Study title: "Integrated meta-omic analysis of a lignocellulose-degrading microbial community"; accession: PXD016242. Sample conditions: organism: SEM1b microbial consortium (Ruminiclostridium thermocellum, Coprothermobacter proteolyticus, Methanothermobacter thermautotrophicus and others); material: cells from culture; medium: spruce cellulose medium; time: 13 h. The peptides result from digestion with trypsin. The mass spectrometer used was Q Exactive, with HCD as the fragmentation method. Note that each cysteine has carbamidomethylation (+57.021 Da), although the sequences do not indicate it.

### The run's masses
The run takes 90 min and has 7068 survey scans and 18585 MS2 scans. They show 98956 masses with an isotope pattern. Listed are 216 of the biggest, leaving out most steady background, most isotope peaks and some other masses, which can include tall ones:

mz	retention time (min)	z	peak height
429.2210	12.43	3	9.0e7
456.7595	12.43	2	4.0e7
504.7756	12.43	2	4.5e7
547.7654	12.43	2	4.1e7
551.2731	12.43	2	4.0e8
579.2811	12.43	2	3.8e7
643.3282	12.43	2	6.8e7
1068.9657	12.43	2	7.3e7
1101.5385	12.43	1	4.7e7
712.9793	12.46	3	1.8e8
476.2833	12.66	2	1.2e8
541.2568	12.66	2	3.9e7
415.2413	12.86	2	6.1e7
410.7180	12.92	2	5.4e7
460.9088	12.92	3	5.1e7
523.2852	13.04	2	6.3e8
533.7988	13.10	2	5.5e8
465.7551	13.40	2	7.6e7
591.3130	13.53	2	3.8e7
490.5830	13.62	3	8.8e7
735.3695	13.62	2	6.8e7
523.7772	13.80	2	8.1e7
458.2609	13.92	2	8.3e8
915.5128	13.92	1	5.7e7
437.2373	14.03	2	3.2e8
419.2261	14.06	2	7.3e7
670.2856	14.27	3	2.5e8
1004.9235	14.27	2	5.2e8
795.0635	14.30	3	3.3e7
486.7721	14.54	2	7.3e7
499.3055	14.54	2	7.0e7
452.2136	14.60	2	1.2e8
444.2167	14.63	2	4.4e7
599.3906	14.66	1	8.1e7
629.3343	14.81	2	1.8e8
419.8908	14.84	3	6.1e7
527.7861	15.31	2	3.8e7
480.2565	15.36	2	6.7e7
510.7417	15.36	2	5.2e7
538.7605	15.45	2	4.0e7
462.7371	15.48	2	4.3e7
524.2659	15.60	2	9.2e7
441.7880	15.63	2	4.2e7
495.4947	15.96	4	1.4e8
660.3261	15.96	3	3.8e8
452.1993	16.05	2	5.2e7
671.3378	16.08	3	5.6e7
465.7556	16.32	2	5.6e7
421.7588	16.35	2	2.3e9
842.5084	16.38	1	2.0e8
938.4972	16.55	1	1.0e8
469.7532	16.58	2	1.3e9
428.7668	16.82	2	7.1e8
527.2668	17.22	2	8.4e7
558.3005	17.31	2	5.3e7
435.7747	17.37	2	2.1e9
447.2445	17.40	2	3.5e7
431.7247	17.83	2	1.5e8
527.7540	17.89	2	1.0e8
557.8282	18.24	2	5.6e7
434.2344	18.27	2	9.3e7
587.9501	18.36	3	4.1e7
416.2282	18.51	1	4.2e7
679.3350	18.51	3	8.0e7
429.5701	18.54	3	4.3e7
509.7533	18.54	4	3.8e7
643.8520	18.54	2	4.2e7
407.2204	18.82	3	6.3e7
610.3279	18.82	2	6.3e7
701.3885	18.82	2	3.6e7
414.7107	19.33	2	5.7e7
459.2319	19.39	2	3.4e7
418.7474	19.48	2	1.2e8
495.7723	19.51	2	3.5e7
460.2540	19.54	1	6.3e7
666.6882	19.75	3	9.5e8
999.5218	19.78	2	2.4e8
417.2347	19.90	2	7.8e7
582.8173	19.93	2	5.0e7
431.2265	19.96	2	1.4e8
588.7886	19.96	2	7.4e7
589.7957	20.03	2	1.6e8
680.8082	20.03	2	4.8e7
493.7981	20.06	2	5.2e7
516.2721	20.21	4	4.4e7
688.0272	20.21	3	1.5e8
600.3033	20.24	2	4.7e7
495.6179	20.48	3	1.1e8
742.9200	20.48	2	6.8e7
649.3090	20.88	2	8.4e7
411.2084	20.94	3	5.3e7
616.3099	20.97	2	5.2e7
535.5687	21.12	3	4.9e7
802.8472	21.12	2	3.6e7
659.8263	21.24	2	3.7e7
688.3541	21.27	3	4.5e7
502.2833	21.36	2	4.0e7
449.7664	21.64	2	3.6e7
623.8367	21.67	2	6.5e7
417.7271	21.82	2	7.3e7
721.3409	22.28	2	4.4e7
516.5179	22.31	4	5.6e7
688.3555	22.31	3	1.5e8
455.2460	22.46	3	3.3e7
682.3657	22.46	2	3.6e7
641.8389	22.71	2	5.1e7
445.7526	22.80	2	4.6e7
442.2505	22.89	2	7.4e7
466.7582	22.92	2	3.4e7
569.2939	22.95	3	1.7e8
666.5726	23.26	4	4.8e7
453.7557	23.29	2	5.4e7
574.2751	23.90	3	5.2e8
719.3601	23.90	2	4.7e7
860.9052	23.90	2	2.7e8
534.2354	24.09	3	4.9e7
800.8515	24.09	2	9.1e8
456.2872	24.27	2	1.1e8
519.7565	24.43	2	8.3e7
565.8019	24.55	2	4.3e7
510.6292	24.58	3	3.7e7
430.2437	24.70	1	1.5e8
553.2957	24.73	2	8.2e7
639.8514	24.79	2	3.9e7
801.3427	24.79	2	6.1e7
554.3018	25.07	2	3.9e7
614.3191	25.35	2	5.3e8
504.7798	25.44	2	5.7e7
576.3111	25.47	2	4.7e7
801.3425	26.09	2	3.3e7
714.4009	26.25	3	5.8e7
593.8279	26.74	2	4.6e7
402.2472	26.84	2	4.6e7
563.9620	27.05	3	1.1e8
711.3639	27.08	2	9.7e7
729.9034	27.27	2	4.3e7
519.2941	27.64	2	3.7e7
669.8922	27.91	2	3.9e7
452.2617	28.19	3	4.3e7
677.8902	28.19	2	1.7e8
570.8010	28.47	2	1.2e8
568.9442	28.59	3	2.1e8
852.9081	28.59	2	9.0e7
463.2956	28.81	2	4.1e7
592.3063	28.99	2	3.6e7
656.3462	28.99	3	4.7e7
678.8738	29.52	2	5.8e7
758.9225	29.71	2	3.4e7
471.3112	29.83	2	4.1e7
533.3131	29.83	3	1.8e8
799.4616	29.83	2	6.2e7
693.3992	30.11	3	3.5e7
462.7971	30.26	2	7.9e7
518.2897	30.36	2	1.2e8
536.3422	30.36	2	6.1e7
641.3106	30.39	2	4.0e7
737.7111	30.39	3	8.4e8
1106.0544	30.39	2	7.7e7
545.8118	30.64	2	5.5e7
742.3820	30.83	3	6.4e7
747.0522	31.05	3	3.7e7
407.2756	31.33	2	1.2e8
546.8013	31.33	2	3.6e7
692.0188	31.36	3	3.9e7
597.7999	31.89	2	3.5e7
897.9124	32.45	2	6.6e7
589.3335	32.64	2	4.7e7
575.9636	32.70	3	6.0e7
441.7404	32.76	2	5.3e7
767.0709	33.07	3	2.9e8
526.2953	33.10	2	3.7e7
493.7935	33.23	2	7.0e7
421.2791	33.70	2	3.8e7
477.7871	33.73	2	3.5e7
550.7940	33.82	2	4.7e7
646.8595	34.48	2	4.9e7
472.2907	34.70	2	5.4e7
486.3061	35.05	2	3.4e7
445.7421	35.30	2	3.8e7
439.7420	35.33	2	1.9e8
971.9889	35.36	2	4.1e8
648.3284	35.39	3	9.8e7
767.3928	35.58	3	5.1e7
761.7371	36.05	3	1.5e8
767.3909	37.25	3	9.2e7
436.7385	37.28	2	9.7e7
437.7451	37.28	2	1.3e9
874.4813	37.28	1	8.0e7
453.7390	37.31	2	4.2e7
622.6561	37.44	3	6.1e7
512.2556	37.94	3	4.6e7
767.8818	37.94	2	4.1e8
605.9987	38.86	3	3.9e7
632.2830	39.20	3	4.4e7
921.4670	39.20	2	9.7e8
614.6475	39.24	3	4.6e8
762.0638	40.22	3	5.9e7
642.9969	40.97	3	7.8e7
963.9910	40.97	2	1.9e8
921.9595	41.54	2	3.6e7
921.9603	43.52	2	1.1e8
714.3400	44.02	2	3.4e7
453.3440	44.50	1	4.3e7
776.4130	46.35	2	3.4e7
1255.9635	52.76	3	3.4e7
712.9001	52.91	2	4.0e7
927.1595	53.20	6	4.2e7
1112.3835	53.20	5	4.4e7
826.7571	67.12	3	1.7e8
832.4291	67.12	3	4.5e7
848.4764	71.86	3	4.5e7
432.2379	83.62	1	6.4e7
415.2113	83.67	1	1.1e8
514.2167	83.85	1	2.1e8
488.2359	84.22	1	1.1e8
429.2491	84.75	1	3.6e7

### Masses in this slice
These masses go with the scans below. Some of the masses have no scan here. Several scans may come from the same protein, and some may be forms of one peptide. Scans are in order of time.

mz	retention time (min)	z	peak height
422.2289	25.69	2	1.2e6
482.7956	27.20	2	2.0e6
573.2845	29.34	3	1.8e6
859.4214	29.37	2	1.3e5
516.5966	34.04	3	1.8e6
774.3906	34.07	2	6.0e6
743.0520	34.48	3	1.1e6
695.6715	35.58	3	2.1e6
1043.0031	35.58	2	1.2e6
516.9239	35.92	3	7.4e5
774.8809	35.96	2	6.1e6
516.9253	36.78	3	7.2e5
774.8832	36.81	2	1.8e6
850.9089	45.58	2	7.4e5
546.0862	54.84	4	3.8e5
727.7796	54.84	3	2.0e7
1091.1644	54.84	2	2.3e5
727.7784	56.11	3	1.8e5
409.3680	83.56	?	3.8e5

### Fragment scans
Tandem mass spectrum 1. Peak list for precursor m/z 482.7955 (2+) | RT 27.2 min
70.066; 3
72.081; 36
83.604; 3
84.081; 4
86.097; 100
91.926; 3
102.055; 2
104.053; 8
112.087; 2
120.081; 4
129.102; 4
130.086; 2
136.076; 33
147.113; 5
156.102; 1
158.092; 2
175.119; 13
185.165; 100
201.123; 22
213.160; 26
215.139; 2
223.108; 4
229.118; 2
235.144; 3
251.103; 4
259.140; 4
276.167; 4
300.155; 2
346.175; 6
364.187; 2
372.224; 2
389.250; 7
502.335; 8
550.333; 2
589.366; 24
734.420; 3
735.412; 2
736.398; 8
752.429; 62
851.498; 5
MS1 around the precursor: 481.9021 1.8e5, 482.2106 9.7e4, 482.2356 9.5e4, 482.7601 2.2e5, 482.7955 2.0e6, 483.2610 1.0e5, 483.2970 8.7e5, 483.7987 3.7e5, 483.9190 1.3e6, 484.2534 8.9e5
Annotated peaks: y1 +R = 175.119; y2 +T = 276.167; y3 +L = 389.250; y4 +L = 502.335; y5 +S = 589.366; y6 +Y = 752.429; y7 +V = 851.498; b2 +LV = 213.160; y1-17 = 158.092; y2-17 = 259.140; y3-17 = 372.224; y6-18 = 734.420; a2 = 185.165; int(SL) = 201.123; int(LT) = 215.139; int(YS-28) = 223.108; int(YS) = 251.103; int(YSL-18) = 346.175; int(YSL) = 364.187; imm V = 72.081; imm L/I = 86.097; imm R-17 = 112.087; imm Y = 136.076
Sequence: LVYSLLTR [very strong]
Protein: Small ribosomal subunit protein uS9 (rpsI, B5Y7R4, Coprothermobacter proteolyticus)

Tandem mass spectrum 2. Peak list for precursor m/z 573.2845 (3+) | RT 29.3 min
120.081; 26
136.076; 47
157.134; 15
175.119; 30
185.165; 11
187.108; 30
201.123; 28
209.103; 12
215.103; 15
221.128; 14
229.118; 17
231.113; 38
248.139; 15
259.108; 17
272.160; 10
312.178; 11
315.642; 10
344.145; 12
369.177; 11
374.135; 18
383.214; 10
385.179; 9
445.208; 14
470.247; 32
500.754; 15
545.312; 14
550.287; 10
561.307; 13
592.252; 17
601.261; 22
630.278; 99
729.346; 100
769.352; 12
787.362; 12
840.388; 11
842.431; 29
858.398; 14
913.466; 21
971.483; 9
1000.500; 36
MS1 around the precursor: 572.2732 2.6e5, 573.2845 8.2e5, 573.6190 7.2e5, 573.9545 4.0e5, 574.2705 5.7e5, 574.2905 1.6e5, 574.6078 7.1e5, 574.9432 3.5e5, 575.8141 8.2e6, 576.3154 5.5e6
Annotated peaks: y1 +R = 175.119; y2 +H = 312.178; y3 +A = 383.214; y4 +S = 470.247; y5 +C = 630.278; y5^2+ = 315.642; y6 +V = 729.346; y7 +I = 842.431; y8 +A = 913.466; y9 +S = 1000.500; y9^2+ = 500.754; y10^2+ +V = 550.287; b2-17 = 259.108; b3-17 = 374.135; b5-18 = 601.261; b7-18 = 787.362; b8-18 = 858.398; b9-18 = 971.483; a2 = 248.139; int(VS) = 187.108; int(VE-28) = 201.123; int(AH) = 209.103; int(DV) = 215.103; int(VE) = 229.118; int(SAI) = 272.160; int(DVE) = 344.145; imm F = 120.081
Sequence: QFDVEVSAIVCSAHR [very strong]
Protein: N5-carboxyaminoimidazole ribonucleotide mutase (purE, A3DEV3, Acetivibrio thermocellus)

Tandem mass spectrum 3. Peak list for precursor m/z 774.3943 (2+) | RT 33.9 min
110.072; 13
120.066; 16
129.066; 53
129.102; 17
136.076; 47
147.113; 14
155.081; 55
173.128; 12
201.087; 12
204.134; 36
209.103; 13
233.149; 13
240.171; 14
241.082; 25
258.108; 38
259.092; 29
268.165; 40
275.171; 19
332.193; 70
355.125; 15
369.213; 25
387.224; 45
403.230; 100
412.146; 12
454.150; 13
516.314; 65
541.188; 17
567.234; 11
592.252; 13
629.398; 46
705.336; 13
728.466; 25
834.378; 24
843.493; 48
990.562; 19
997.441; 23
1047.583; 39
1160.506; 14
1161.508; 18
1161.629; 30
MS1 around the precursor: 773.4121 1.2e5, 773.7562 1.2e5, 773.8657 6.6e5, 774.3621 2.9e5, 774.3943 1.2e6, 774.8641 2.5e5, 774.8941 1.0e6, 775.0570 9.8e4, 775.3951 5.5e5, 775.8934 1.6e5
Annotated peaks: y1 +K = 147.113; y2 +G = 204.134; y3 +A = 275.171; y4 +G = 332.193; y5 +A = 403.230; y6 +I = 516.314; y7 +I = 629.398; y8 +V = 728.466; y9 +D = 843.493; y10 +F = 990.562; y11 +G = 1047.583; y12 +N = 1161.629; b2 +GA = 129.066; b3 +E = 258.108; y1-18 = 129.102; b6-17 = 541.188; int(AE) = 201.087; int(EE-18) = 241.082; int(EE) = 259.092
Sequence: GAEENGFDVIIAGAGK [strong]
Protein: N5-carboxyaminoimidazole ribonucleotide mutase (purE, A3DEV3, Acetivibrio thermocellus)

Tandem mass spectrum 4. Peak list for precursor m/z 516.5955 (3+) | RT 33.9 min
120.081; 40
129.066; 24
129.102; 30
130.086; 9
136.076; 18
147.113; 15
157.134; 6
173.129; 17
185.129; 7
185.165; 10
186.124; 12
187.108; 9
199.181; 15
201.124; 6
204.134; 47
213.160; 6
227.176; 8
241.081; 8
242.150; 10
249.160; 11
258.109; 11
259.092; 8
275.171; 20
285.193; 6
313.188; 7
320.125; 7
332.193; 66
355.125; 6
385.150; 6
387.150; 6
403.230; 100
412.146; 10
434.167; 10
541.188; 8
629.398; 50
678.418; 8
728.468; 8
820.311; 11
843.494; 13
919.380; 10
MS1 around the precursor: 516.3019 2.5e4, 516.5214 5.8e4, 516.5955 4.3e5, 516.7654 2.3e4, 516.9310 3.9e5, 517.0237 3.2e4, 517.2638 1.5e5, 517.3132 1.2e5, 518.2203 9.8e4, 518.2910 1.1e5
Same neutral mass as scan 3, in a different charge state and at about the same time. Recurring here: scan 3's y1, y2, y3, y4, y5, y7, y8 and y9.
Annotated peaks: y1 +K = 147.113; y2 +G = 204.134; y3 +A = 275.171; y4 +G = 332.193; y5 +A = 403.230; y7 +II = 629.398; y8 +V = 728.468; y9 +D = 843.494; b2 +GA = 129.066; b3 +E = 258.109; b4 +E = 387.150; b8 = 820.311; b9 +V = 919.380; y1-18 = 129.102; y1-17 = 130.086; y2-18 = 186.124; y2-17 = 187.108; b6-17 = 541.188; int(IA-28) = 157.134; int(IA) = 185.129; int(VI-28) = 185.165; int(II-28) = 199.181; int(VI) = 213.160; int(II) = 227.176; int(EE-18) = 241.081; int(IAG) = 242.150; int(EE) = 259.092; int(IAGA) = 313.188; int(GFD) = 320.125; int(NGFD) = 434.167; imm F = 120.081
Sequence: GAEENGFDVIIAGAGK [very strong]
Protein: N5-carboxyaminoimidazole ribonucleotide mutase (purE, A3DEV3, Acetivibrio thermocellus)

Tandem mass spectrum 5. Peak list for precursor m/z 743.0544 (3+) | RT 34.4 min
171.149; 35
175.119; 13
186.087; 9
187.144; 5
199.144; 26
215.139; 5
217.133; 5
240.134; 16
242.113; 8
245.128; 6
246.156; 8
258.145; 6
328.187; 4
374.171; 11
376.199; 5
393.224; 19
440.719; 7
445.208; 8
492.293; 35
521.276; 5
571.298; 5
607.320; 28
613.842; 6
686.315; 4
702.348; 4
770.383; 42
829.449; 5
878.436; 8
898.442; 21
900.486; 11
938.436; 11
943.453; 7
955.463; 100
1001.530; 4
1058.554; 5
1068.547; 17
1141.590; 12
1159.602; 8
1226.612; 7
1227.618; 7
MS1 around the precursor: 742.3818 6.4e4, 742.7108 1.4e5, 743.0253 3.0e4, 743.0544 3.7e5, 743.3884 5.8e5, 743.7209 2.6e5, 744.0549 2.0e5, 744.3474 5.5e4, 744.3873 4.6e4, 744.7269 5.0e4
Annotated peaks: y1 +R = 175.119; y2 +A = 246.156; y3 +F = 393.224; y4 +V = 492.293; y5 +D = 607.320; y6 +Y = 770.383; y7 +Q = 898.442; y8 +G = 955.463; y9 +L = 1068.547; y11 +GT = 1226.612; b2 +VV = 199.144; b3 +E = 328.187; b7 = 829.449; b8 +A = 900.486; b9 +T = 1001.530; b10 +G = 1058.554; b11 +T = 1159.602; y3-17 = 376.199; y7-18^2+ = 440.719; y8-17 = 938.436; b11-18 = 1141.590; b11-18^2+ = 571.298; a2 = 171.149; int(GQ) = 186.087; int(TL-28) = 187.144; int(TL) = 215.139; int(PF-28) = 217.133; int(EK-18) = 240.134; int(PF) = 245.128; int(EK) = 258.145; int(PFE) = 374.171; int(PFEA) = 445.208; y11 13C = 1227.618
Sequence: VVEKPFEATGTLGQYDVFAR [very strong]
Protein: Small ribosomal subunit protein uS9 (rpsI, B5Y7R4, Coprothermobacter proteolyticus)

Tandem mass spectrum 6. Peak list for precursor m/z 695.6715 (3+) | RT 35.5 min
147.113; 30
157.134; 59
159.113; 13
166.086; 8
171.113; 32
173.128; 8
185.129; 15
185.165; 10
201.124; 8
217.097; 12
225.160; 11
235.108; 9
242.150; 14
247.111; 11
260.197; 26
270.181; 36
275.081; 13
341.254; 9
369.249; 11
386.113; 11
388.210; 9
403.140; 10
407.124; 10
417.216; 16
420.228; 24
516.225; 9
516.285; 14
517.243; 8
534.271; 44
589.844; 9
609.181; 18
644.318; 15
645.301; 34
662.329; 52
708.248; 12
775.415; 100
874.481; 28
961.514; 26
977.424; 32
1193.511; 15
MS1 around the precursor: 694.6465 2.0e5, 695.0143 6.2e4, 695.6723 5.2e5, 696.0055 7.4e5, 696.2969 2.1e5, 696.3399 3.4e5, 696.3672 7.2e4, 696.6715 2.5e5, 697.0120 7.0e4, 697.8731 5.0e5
Annotated peaks: y1 +K = 147.113; y2 +I = 260.197; y3 +C = 420.228; y4 +N = 534.271; y5 +Q = 662.329; y6 +L = 775.415; y6^2+ = 388.210; y7 +V = 874.481; y8 +S = 961.514; b2 +VA = 171.113; b3 +V = 270.181; b4 +V = 369.249; b5 +M(ox) = 516.285; b10 = 977.424; y4-17 = 517.243; y5-17 = 645.301; b12-18 = 1193.511; a4 = 341.254; int(FS-18) = 217.097; int(FS) = 235.108; int(LQ) = 242.150; int(VM(ox)) = 247.111; int(NC) = 275.081; int(QNC) = 403.140; int(M(ox)GSD) = 407.124; int(AVVM(ox)) = 417.216; int(LQNC) = 516.225
Sequence: VAVVM(ox)GSDSDFSVLQNCIK [very strong]
Protein: N5-carboxyaminoimidazole ribonucleotide mutase (purE, A3DEV3, Acetivibrio thermocellus)

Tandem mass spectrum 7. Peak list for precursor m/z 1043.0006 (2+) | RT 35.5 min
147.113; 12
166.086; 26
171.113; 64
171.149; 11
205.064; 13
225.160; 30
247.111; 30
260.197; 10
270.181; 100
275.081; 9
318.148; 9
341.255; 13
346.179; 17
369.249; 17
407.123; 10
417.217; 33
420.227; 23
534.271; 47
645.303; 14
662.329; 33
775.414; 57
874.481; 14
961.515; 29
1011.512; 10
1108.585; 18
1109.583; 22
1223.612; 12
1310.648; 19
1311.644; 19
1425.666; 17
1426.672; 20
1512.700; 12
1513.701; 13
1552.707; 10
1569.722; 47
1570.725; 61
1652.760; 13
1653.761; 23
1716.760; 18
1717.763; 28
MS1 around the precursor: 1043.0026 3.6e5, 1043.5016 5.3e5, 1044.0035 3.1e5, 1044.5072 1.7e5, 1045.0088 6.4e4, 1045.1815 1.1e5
Same neutral mass as scan 6, at another charge and at about the same time. The peaks in common include scan 6's y1, y2, y3, y4, y5, y6, y7 and y8.
Annotated peaks: y1 +K = 147.113; y2 +I = 260.197; y3 +C = 420.227; y4 +N = 534.271; y5 +Q = 662.329; y6 +L = 775.414; y7 +V = 874.481; y8 +S = 961.515; y9 +F = 1108.585; y10 +D = 1223.612; y11 +S = 1310.648; y12 +D = 1425.666; y13 +S = 1512.700; y14 +G = 1569.722; y15 +M(ox) = 1716.760; b2 +VA = 171.113; b3 +V = 270.181; b4 +V = 369.249; y5-17 = 645.303; y14-17 = 1552.707; y15-64 = 1652.760; a4 = 341.255; int(M(ox)G) = 205.064; int(VM(ox)) = 247.111; int(NC) = 275.081; int(VVM(ox)) = 346.179; int(M(ox)GSD) = 407.123; int(AVVM(ox)) = 417.217; y9 13C = 1109.583; y11 13C = 1311.644; y12 13C = 1426.672; y13 13C = 1513.701; y14 13C = 1570.725; y15-64 13C = 1653.761; y15 13C = 1717.763
Sequence: VAVVM(ox)GSDSDFSVLQNCIK [very strong]
Protein: N5-carboxyaminoimidazole ribonucleotide mutase (purE, A3DEV3, Acetivibrio thermocellus)

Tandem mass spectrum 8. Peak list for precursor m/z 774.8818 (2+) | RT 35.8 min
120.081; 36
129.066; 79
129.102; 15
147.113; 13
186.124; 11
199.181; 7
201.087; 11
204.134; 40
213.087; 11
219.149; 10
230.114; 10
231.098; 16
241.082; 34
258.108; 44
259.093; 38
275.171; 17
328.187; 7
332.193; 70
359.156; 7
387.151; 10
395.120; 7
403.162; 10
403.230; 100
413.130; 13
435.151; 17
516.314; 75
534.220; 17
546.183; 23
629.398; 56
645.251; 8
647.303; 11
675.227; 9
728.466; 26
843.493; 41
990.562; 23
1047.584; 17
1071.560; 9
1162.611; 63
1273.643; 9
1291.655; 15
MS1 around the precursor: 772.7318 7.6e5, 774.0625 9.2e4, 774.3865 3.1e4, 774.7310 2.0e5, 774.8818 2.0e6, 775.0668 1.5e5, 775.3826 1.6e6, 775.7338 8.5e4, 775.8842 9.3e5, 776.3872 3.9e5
Compared with scan 3, this peptide measures about 0.97 Da heavier. Shared peaks include that scan's y4, y5, y6, y7, y8, y9, y10 and y11. Shifted by that mass: scan 3's y12 to 1162.611.
Annotated peaks: y1 +K = 147.113; y2 +G = 204.134; y3 +A = 275.171; y4 +G = 332.193; y5 +A = 403.230; y6 +I = 516.314; y7 +I = 629.398; y8 +V = 728.466; y9 +D = 843.493; y10 +F = 990.562; y11 +G = 1047.584; y12 +N(deam) = 1162.611; y13 +E = 1291.655; b2 +GA = 129.066; b3 +E = 258.108; b4 +E = 387.151; y1-18 = 129.102; y2-18 = 186.124; y13-18 = 1273.643; a3 = 230.114; a4 = 359.156; int(AE) = 201.087; int(EE-28) = 231.098; int(EE-18) = 241.082; int(EE) = 259.093; int(DVI) = 328.187; int(N(deam)GFD) = 435.151; imm F = 120.081
Sequence: GAEEN(deam)GFDVIIAGAGK [very strong]
Protein: N5-carboxyaminoimidazole ribonucleotide mutase (purE, A3DEV3, Acetivibrio thermocellus)

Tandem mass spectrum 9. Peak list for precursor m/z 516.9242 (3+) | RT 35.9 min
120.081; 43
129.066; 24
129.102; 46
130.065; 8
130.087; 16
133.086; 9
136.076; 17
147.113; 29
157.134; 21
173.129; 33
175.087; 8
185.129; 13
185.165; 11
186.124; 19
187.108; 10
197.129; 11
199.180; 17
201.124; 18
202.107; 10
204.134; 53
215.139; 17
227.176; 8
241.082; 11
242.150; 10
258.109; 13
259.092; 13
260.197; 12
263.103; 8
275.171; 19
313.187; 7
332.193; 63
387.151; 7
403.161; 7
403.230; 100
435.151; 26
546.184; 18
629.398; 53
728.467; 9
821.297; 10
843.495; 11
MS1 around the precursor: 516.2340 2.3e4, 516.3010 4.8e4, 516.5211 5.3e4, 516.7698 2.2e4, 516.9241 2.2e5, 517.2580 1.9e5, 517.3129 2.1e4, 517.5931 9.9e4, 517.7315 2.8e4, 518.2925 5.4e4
The same neutral mass as scan 8, at another charge and at about the same time. Shared peaks include that scan's y1, y2, y3, y4, y5, y7, y8 and y9.
Annotated peaks: y1 +K = 147.113; y2 +G = 204.134; y3 +A = 275.171; y4 +G = 332.193; y5 +A = 403.230; y7 +II = 629.398; y8 +V = 728.467; y9 +D = 843.495; b2 +GA = 129.066; b3 +E = 258.109; b4 +E = 387.151; b8 = 821.297; y1-18 = 129.102; y1-17 = 130.087; y2-18 = 186.124; y2-17 = 187.108; int(IA-28) = 157.134; int(IA) = 185.129; int(II-28) = 199.180; int(II) = 227.176; int(EE-18) = 241.082; int(IAG) = 242.150; int(EE) = 259.092; int(FD) = 263.103; int(IAGA) = 313.187; int(N(deam)GFD) = 435.151; imm F = 120.081
Sequence: GAEEN(deam)GFDVIIAGAGK [strong]
Protein: N5-carboxyaminoimidazole ribonucleotide mutase (purE, A3DEV3, Acetivibrio thermocellus)

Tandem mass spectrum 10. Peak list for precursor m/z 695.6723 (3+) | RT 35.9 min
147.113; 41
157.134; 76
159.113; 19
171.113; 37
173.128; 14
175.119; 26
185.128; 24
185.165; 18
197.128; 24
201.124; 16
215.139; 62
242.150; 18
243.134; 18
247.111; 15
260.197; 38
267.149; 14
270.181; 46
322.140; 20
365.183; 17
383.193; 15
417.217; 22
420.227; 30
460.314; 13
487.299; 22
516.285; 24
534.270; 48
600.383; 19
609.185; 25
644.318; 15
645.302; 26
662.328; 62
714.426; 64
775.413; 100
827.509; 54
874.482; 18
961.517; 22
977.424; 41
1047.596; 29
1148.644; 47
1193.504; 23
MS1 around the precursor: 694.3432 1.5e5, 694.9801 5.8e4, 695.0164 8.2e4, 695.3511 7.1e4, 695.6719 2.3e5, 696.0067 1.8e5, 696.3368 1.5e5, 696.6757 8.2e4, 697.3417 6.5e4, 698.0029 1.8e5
The same precursor as scan 6 and at about the same time. Recurring here: that scan's y1, y2, y3, y4, y5, y6, y7 and y8.
Annotated peaks: y1 +K = 147.113; y2 +I = 260.197; y3 +C = 420.227; y4 +N = 534.270; y5 +Q = 662.328; y6 +L = 775.413; y7 +V = 874.482; y8 +S = 961.517; b2 +VA = 171.113; b3 +V = 270.181; b5 +VM(ox) = 516.285; b10 = 977.424; y5-17 = 645.302; b12-18 = 1193.504; int(LQ) = 242.150; int(VM(ox)) = 247.111; int(AVVM(ox)) = 417.217
Sequence: VAVVM(ox)GSDSDFSVLQNCIK [very strong]
Protein: N5-carboxyaminoimidazole ribonucleotide mutase (purE, A3DEV3, Acetivibrio thermocellus)

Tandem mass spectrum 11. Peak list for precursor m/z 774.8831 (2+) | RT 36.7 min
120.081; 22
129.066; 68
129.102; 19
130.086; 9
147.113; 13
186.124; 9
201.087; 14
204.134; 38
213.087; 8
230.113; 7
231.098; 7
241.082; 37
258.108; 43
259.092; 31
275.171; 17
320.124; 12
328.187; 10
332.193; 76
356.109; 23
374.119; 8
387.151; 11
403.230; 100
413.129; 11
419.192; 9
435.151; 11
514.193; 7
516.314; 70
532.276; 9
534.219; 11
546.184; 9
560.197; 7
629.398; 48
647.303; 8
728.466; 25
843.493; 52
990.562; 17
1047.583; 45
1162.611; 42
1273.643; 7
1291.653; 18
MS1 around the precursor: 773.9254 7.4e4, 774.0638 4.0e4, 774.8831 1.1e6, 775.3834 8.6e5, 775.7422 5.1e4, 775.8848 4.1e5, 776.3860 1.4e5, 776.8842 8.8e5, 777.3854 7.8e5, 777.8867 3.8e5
Same neutral mass as scan 9, at another charge. Shared peaks include that scan's y1, y2, y3, y4, y5, y7, y8 and y9.
Annotated peaks: y1 +K = 147.113; y2 +G = 204.134; y3 +A = 275.171; y4 +G = 332.193; y5 +A = 403.230; y6 +I = 516.314; y7 +I = 629.398; y8 +V = 728.466; y9 +D = 843.493; y10 +F = 990.562; y11 +G = 1047.583; y12 +N(deam) = 1162.611; y13 +E = 1291.653; b2 +GA = 129.066; b3 +E = 258.108; b4 +E = 387.151; y1-18 = 129.102; y1-17 = 130.086; y2-18 = 186.124; y13-18 = 1273.643; a3 = 230.113; int(AE) = 201.087; int(EE-28) = 231.098; int(EE-18) = 241.082; int(EE) = 259.092; int(N(deam)GF) = 320.124; int(DVI) = 328.187; int(EEN(deam)-18) = 356.109; int(EEN(deam)) = 374.119; int(GFDV) = 419.192; int(N(deam)GFD) = 435.151; imm F = 120.081
Sequence: GAEEN(deam)GFDVIIAGAGK [very strong]
Protein: N5-carboxyaminoimidazole ribonucleotide mutase (purE, A3DEV3, Acetivibrio thermocellus)

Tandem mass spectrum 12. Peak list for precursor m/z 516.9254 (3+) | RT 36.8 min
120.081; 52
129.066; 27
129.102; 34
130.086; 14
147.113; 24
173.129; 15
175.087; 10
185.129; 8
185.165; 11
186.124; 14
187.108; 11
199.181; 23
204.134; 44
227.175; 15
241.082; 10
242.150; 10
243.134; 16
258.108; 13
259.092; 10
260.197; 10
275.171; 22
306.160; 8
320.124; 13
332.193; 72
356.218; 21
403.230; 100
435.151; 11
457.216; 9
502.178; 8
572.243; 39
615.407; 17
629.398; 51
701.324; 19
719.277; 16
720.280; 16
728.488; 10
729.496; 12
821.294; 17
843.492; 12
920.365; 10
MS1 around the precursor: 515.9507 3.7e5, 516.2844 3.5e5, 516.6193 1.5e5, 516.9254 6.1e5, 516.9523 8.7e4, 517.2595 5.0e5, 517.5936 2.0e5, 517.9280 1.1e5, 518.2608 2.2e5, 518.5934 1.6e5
Same neutral mass as scan 11, at another charge and at about the same time. The peaks in common include that scan's b3, y1, y2, y3, y4, y5, y7 and y9.
Annotated peaks: y1 +K = 147.113; y2 +G = 204.134; y3 +A = 275.171; y4 +G = 332.193; y5 +A = 403.230; y7 +II = 629.398; y9 +DV = 843.492; b2 +GA = 129.066; b3 +E = 258.108; b5 +EN(deam) = 502.178; b8 +GFD = 821.294; b9 +V = 920.365; y1-18 = 129.102; y1-17 = 130.086; y2-18 = 186.124; y2-17 = 187.108; int(IA) = 185.129; int(II-28) = 199.181; int(II) = 227.175; int(EE-18) = 241.082; int(IAG) = 242.150; int(EE) = 259.092; int(N(deam)GF) = 320.124; int(N(deam)GFD) = 435.151; imm F = 120.081
Sequence: GAEEN(deam)GFDVIIAGAGK [strong]
Protein: N5-carboxyaminoimidazole ribonucleotide mutase (purE, A3DEV3, Acetivibrio thermocellus)

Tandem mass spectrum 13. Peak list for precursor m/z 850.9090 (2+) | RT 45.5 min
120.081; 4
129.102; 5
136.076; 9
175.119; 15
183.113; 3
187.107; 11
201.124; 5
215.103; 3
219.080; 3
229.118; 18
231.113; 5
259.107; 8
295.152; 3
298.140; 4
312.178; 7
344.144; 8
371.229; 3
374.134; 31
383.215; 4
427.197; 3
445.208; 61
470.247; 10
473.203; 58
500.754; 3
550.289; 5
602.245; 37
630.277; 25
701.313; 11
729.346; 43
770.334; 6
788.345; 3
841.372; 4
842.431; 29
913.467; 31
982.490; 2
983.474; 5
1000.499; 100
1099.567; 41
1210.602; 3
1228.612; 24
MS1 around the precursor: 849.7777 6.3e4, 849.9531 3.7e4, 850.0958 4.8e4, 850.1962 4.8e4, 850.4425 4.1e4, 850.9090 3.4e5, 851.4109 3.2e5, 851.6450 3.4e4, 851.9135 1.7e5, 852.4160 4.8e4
Against scan 2, this peptide measures about 17.03 Da lighter. Shared peaks include that scan's y4, y5, y6, y7, y8, y9, y9^2+ and y10^2+.
Annotated peaks: y1 +R = 175.119; y2 +H = 312.178; y3 +A = 383.215; y4 +S = 470.247; y5 +C = 630.277; y6 +V = 729.346; y7 +I = 842.431; y8 +A = 913.467; y9 +S = 1000.499; y9^2+ = 500.754; y10 +V = 1099.567; y10^2+ = 550.289; y11 +E = 1228.612; b2 +(pyro)-QF = 259.107; b3 +D = 374.134; b4 +V = 473.203; b5 +E = 602.245; b6 +V = 701.313; b7 +S = 788.345; y2-17 = 295.152; y9-18 = 982.490; y9-17 = 983.474; y11-18 = 1210.602; b7-18 = 770.334; b8-18 = 841.372; a2 = 231.113; a4 = 445.208; int(VS) = 187.107; int(VE-28) = 201.124; int(DV) = 215.103; int(VE) = 229.118; int(DVE) = 344.144; int(VSAI) = 371.229; imm F = 120.081
Sequence: (pyro)-QFDVEVSAIVCSAHR [very strong]
Protein: N5-carboxyaminoimidazole ribonucleotide mutase (purE, A3DEV3, Acetivibrio thermocellus)

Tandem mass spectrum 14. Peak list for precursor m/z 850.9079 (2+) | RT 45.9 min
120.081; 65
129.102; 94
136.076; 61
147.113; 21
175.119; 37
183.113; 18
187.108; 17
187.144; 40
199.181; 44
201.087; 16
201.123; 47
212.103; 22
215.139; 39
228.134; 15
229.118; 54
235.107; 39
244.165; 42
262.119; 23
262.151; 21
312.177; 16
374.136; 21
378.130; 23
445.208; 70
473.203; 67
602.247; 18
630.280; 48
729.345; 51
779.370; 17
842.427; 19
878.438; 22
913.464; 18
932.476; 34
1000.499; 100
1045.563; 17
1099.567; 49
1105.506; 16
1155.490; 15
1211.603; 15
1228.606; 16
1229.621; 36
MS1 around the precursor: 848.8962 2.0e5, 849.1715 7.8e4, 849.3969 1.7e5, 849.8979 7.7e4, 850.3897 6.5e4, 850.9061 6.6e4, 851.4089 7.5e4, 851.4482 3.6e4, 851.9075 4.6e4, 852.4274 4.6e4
The same precursor as scan 13 and at about the same time. Shared peaks include that scan's y2, y5, y6, y7, y8, y9, y10 and y11.
Annotated peaks: y1 +R = 175.119; y2 +H = 312.177; y5 +CSA = 630.280; y6 +V = 729.345; y7 +I = 842.427; y8 +A = 913.464; y9 +S = 1000.499; y10 +V = 1099.567; y11 +E = 1228.606; b3 +(pyro)-QFD = 374.136; b4 +V = 473.203; b5 +E = 602.247; a4 = 445.208; imm F = 120.081
Sequence: (pyro)-QFDVEVSAIVCSAHR [very strong]
Protein: N5-carboxyaminoimidazole ribonucleotide mutase (purE, A3DEV3, Acetivibrio thermocellus)

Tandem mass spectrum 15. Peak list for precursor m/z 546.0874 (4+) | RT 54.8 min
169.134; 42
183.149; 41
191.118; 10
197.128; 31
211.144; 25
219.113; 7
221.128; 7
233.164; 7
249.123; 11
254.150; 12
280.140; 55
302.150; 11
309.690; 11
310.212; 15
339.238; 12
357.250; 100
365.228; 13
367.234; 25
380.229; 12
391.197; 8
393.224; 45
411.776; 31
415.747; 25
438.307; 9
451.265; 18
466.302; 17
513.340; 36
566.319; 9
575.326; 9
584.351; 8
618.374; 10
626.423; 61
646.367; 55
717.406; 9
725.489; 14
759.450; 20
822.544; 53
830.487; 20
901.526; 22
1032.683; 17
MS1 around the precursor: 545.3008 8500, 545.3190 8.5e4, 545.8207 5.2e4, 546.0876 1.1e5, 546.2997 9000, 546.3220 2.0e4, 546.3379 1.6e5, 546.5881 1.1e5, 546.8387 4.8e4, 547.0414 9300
Annotated peaks: y3 +PIK = 357.250; y5 +GV = 513.340; y6 +I = 626.423; y7 +V = 725.489; y8 +P = 822.544; y8^2+ = 411.776; y10 +PL = 1032.683; b3 +AAH = 280.140; b4 +L = 393.224; b7 +PGV = 646.367; b8 +L = 759.450; b8^2+ = 380.229; b9 +A = 830.487; b9^2+ = 415.747; b10 +A = 901.526; b10^2+ = 451.265; b12^2+ +FT = 575.326; y3-18 = 339.238; y4-18 = 438.307; b12-18^2+ = 566.319; a4 = 365.228; a7 = 618.374; int(PV-28) = 169.134; int(LP-28) = 183.149; int(AF-28) = 191.118; int(PV) = 197.128; int(LP) = 211.144; int(AF) = 219.113; int(FT-28) = 221.128; int(FT) = 249.123; int(PGV) = 254.150; int(LPV) = 310.212; int(LPGV) = 367.234; int(AAFT) = 391.197; int(PVIGV) = 466.302
Sequence: AAHLPGVLAAFTPLPVIGVPIK [very strong]
Protein: N5-carboxyaminoimidazole ribonucleotide mutase (purE, A3DEV3, Acetivibrio thermocellus)

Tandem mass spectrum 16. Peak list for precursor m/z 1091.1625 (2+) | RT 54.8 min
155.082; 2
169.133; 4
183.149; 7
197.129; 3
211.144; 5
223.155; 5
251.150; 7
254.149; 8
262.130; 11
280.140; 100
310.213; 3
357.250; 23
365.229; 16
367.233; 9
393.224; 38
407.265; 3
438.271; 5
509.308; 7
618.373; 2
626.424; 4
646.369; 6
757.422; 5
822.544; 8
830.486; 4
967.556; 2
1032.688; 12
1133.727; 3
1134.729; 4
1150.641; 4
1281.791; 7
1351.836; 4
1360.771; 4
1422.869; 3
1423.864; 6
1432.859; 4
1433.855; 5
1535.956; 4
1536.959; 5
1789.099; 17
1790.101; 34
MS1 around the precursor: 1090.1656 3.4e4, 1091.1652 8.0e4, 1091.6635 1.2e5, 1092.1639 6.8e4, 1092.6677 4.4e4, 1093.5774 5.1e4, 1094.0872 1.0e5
The same neutral mass as scan 15, in a different charge state and at about the same time. The peaks in common include that scan's b3, b4, b7, b9, y3, y6, y8 and y10.
Annotated peaks: y3 +PIK = 357.250; y6 +IGV = 626.424; y8 +PV = 822.544; y10 +PL = 1032.688; y11 +T = 1133.727; y13 +AF = 1351.836; y14 +A = 1422.869; y15 +L = 1535.956; y18 +PGV = 1789.099; b3 +AAH = 280.140; b4 +L = 393.224; b7 +PGV = 646.369; b9 +LA = 830.486; b3-18 = 262.130; a4 = 365.229; a7 = 618.373; int(PG) = 155.082; int(PV-28) = 169.133; int(LP-28) = 183.149; int(PV) = 197.129; int(LP) = 211.144; int(HL-28) = 223.155; int(HL) = 251.150; int(PGV) = 254.149; int(LPV) = 310.213; int(LPGV) = 367.233; int(PLPV) = 407.265; int(PGVLA) = 438.271; int(PGVLAA) = 509.308; y11 13C = 1134.729; y14 13C = 1423.864; y15 13C = 1536.959; y18 13C = 1790.101
Sequence: AAHLPGVLAAFTPLPVIGVPIK [strong]
Protein: N5-carboxyaminoimidazole ribonucleotide mutase (purE, A3DEV3, Acetivibrio thermocellus)

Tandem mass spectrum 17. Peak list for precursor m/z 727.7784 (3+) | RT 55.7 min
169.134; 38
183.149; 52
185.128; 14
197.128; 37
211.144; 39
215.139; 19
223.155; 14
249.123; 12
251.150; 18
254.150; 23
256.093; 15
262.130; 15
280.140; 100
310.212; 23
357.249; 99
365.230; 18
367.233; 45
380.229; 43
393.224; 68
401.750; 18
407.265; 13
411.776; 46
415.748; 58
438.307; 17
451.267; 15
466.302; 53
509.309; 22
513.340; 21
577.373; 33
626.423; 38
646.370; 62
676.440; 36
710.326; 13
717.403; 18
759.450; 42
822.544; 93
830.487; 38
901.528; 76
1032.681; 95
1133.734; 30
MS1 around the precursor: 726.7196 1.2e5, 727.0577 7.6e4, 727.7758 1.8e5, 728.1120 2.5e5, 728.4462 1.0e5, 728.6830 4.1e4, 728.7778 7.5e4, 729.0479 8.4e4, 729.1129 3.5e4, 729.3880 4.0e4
The same neutral mass as scan 16, at another charge. Recurring here: scan 16's b4, b7, b9, y3, y6, y8, y10 and y11.
Annotated peaks: y3 +PIK = 357.249; y5 +GV = 513.340; y6 +I = 626.423; y8 +PV = 822.544; y8^2+ = 411.776; y10 +PL = 1032.681; y11 +T = 1133.734; b3 +AAH = 280.140; b4 +L = 393.224; b7 +PGV = 646.370; b8 +L = 759.450; b8^2+ = 380.229; b9 +A = 830.487; b9^2+ = 415.748; b10 +A = 901.528; b10^2+ = 451.267; y4-18 = 438.307; b3-18 = 262.130; a4 = 365.230; int(PV-28) = 169.134; int(LP-28) = 183.149; int(LA) = 185.128; int(PV) = 197.128; int(LP) = 211.144; int(HL-28) = 223.155; int(FT) = 249.123; int(HL) = 251.150; int(PGV) = 254.150; int(LPV) = 310.212; int(LPGV) = 367.233; int(PLPV) = 407.265; int(PVIGV) = 466.302; int(PGVLAA) = 509.309; int(PLPVIG) = 577.373
Sequence: AAHLPGVLAAFTPLPVIGVPIK [very strong]
Protein: N5-carboxyaminoimidazole ribonucleotide mutase (purE, A3DEV3, Acetivibrio thermocellus)

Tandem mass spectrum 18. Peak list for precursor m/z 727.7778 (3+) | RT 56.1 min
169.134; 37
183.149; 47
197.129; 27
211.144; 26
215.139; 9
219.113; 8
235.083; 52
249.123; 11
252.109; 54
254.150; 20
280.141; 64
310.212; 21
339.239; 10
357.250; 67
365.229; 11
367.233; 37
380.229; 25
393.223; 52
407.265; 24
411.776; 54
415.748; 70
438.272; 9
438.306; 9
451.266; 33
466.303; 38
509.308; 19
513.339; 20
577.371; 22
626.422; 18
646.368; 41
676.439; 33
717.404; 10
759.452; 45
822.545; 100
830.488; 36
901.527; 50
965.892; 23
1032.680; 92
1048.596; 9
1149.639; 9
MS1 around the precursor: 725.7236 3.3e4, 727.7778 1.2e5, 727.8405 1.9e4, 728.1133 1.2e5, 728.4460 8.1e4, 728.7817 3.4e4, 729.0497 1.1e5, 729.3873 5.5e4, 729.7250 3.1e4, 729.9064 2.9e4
The same neutral mass as scan 16, in a different charge state. Shared peaks include that scan's b3, b4, b7, b9, y3, y6, y8 and y10.
Annotated peaks: y3 +PIK = 357.250; y5 +GV = 513.339; y6 +I = 626.422; y8 +PV = 822.545; y8^2+ = 411.776; y10 +PL = 1032.680; b3 +AAH = 280.141; b4 +L = 393.223; b7 +PGV = 646.368; b8 +L = 759.452; b8^2+ = 380.229; b9 +A = 830.488; b9^2+ = 415.748; b10 +A = 901.527; b10^2+ = 451.266; b11 +F = 1048.596; b12 +T = 1149.639; y3-18 = 339.239; y4-18 = 438.306; a4 = 365.229; int(PV-28) = 169.134; int(LP-28) = 183.149; int(PV) = 197.129; int(LP) = 211.144; int(AF) = 219.113; int(FT) = 249.123; int(PGV) = 254.150; int(LPV) = 310.212; int(LPGV) = 367.233; int(PLPV) = 407.265; int(PGVLA) = 438.272; int(PVIGV) = 466.303; int(PGVLAA) = 509.308; int(PLPVIG) = 577.371
Sequence: AAHLPGVLAAFTPLPVIGVPIK [very strong]
Protein: N5-carboxyaminoimidazole ribonucleotide mutase (purE, A3DEV3, Acetivibrio thermocellus)

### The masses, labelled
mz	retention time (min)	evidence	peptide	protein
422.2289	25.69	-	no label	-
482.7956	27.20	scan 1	LVYSLLTR	rpsI
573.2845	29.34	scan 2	QFDVEVSAIVCSAHR	purE
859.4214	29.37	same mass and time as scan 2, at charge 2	QFDVEVSAIVCSAHR	purE
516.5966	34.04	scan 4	GAEENGFDVIIAGAGK	purE
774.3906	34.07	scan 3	GAEENGFDVIIAGAGK	purE
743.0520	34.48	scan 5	VVEKPFEATGTLGQYDVFAR	rpsI
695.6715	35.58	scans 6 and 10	VAVVM(ox)GSDSDFSVLQNCIK	purE
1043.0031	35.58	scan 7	VAVVM(ox)GSDSDFSVLQNCIK	purE
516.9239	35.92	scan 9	GAEEN(deam)GFDVIIAGAGK	purE
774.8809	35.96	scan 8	GAEEN(deam)GFDVIIAGAGK	purE
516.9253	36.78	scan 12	GAEEN(deam)GFDVIIAGAGK	purE
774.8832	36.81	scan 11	GAEEN(deam)GFDVIIAGAGK	purE
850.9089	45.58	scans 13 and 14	(pyro)-QFDVEVSAIVCSAHR	purE
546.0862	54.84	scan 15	AAHLPGVLAAFTPLPVIGVPIK	purE
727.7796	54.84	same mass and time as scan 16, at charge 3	AAHLPGVLAAFTPLPVIGVPIK	purE
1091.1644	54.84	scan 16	AAHLPGVLAAFTPLPVIGVPIK	purE
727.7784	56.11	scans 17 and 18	AAHLPGVLAAFTPLPVIGVPIK	purE
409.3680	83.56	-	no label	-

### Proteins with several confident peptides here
- Scans 1 and 5: 2 peptides of Small ribosomal subunit protein uS9 (rpsI, B5Y7R4, Coprothermobacter proteolyticus). These scans cover residues 46-65 and 102-109 of its 133 residues.
- Scans 2, 3, 4, 6, 7, 8, 9, 10, 11, 12, 13, 14, 15, 16, 17 and 18: 4 peptides of N5-carboxyaminoimidazole ribonucleotide mutase (purE, A3DEV3, Acetivibrio thermocellus). These scans cover residues 12-30, 34-48 and 59-96 of its 173 residues.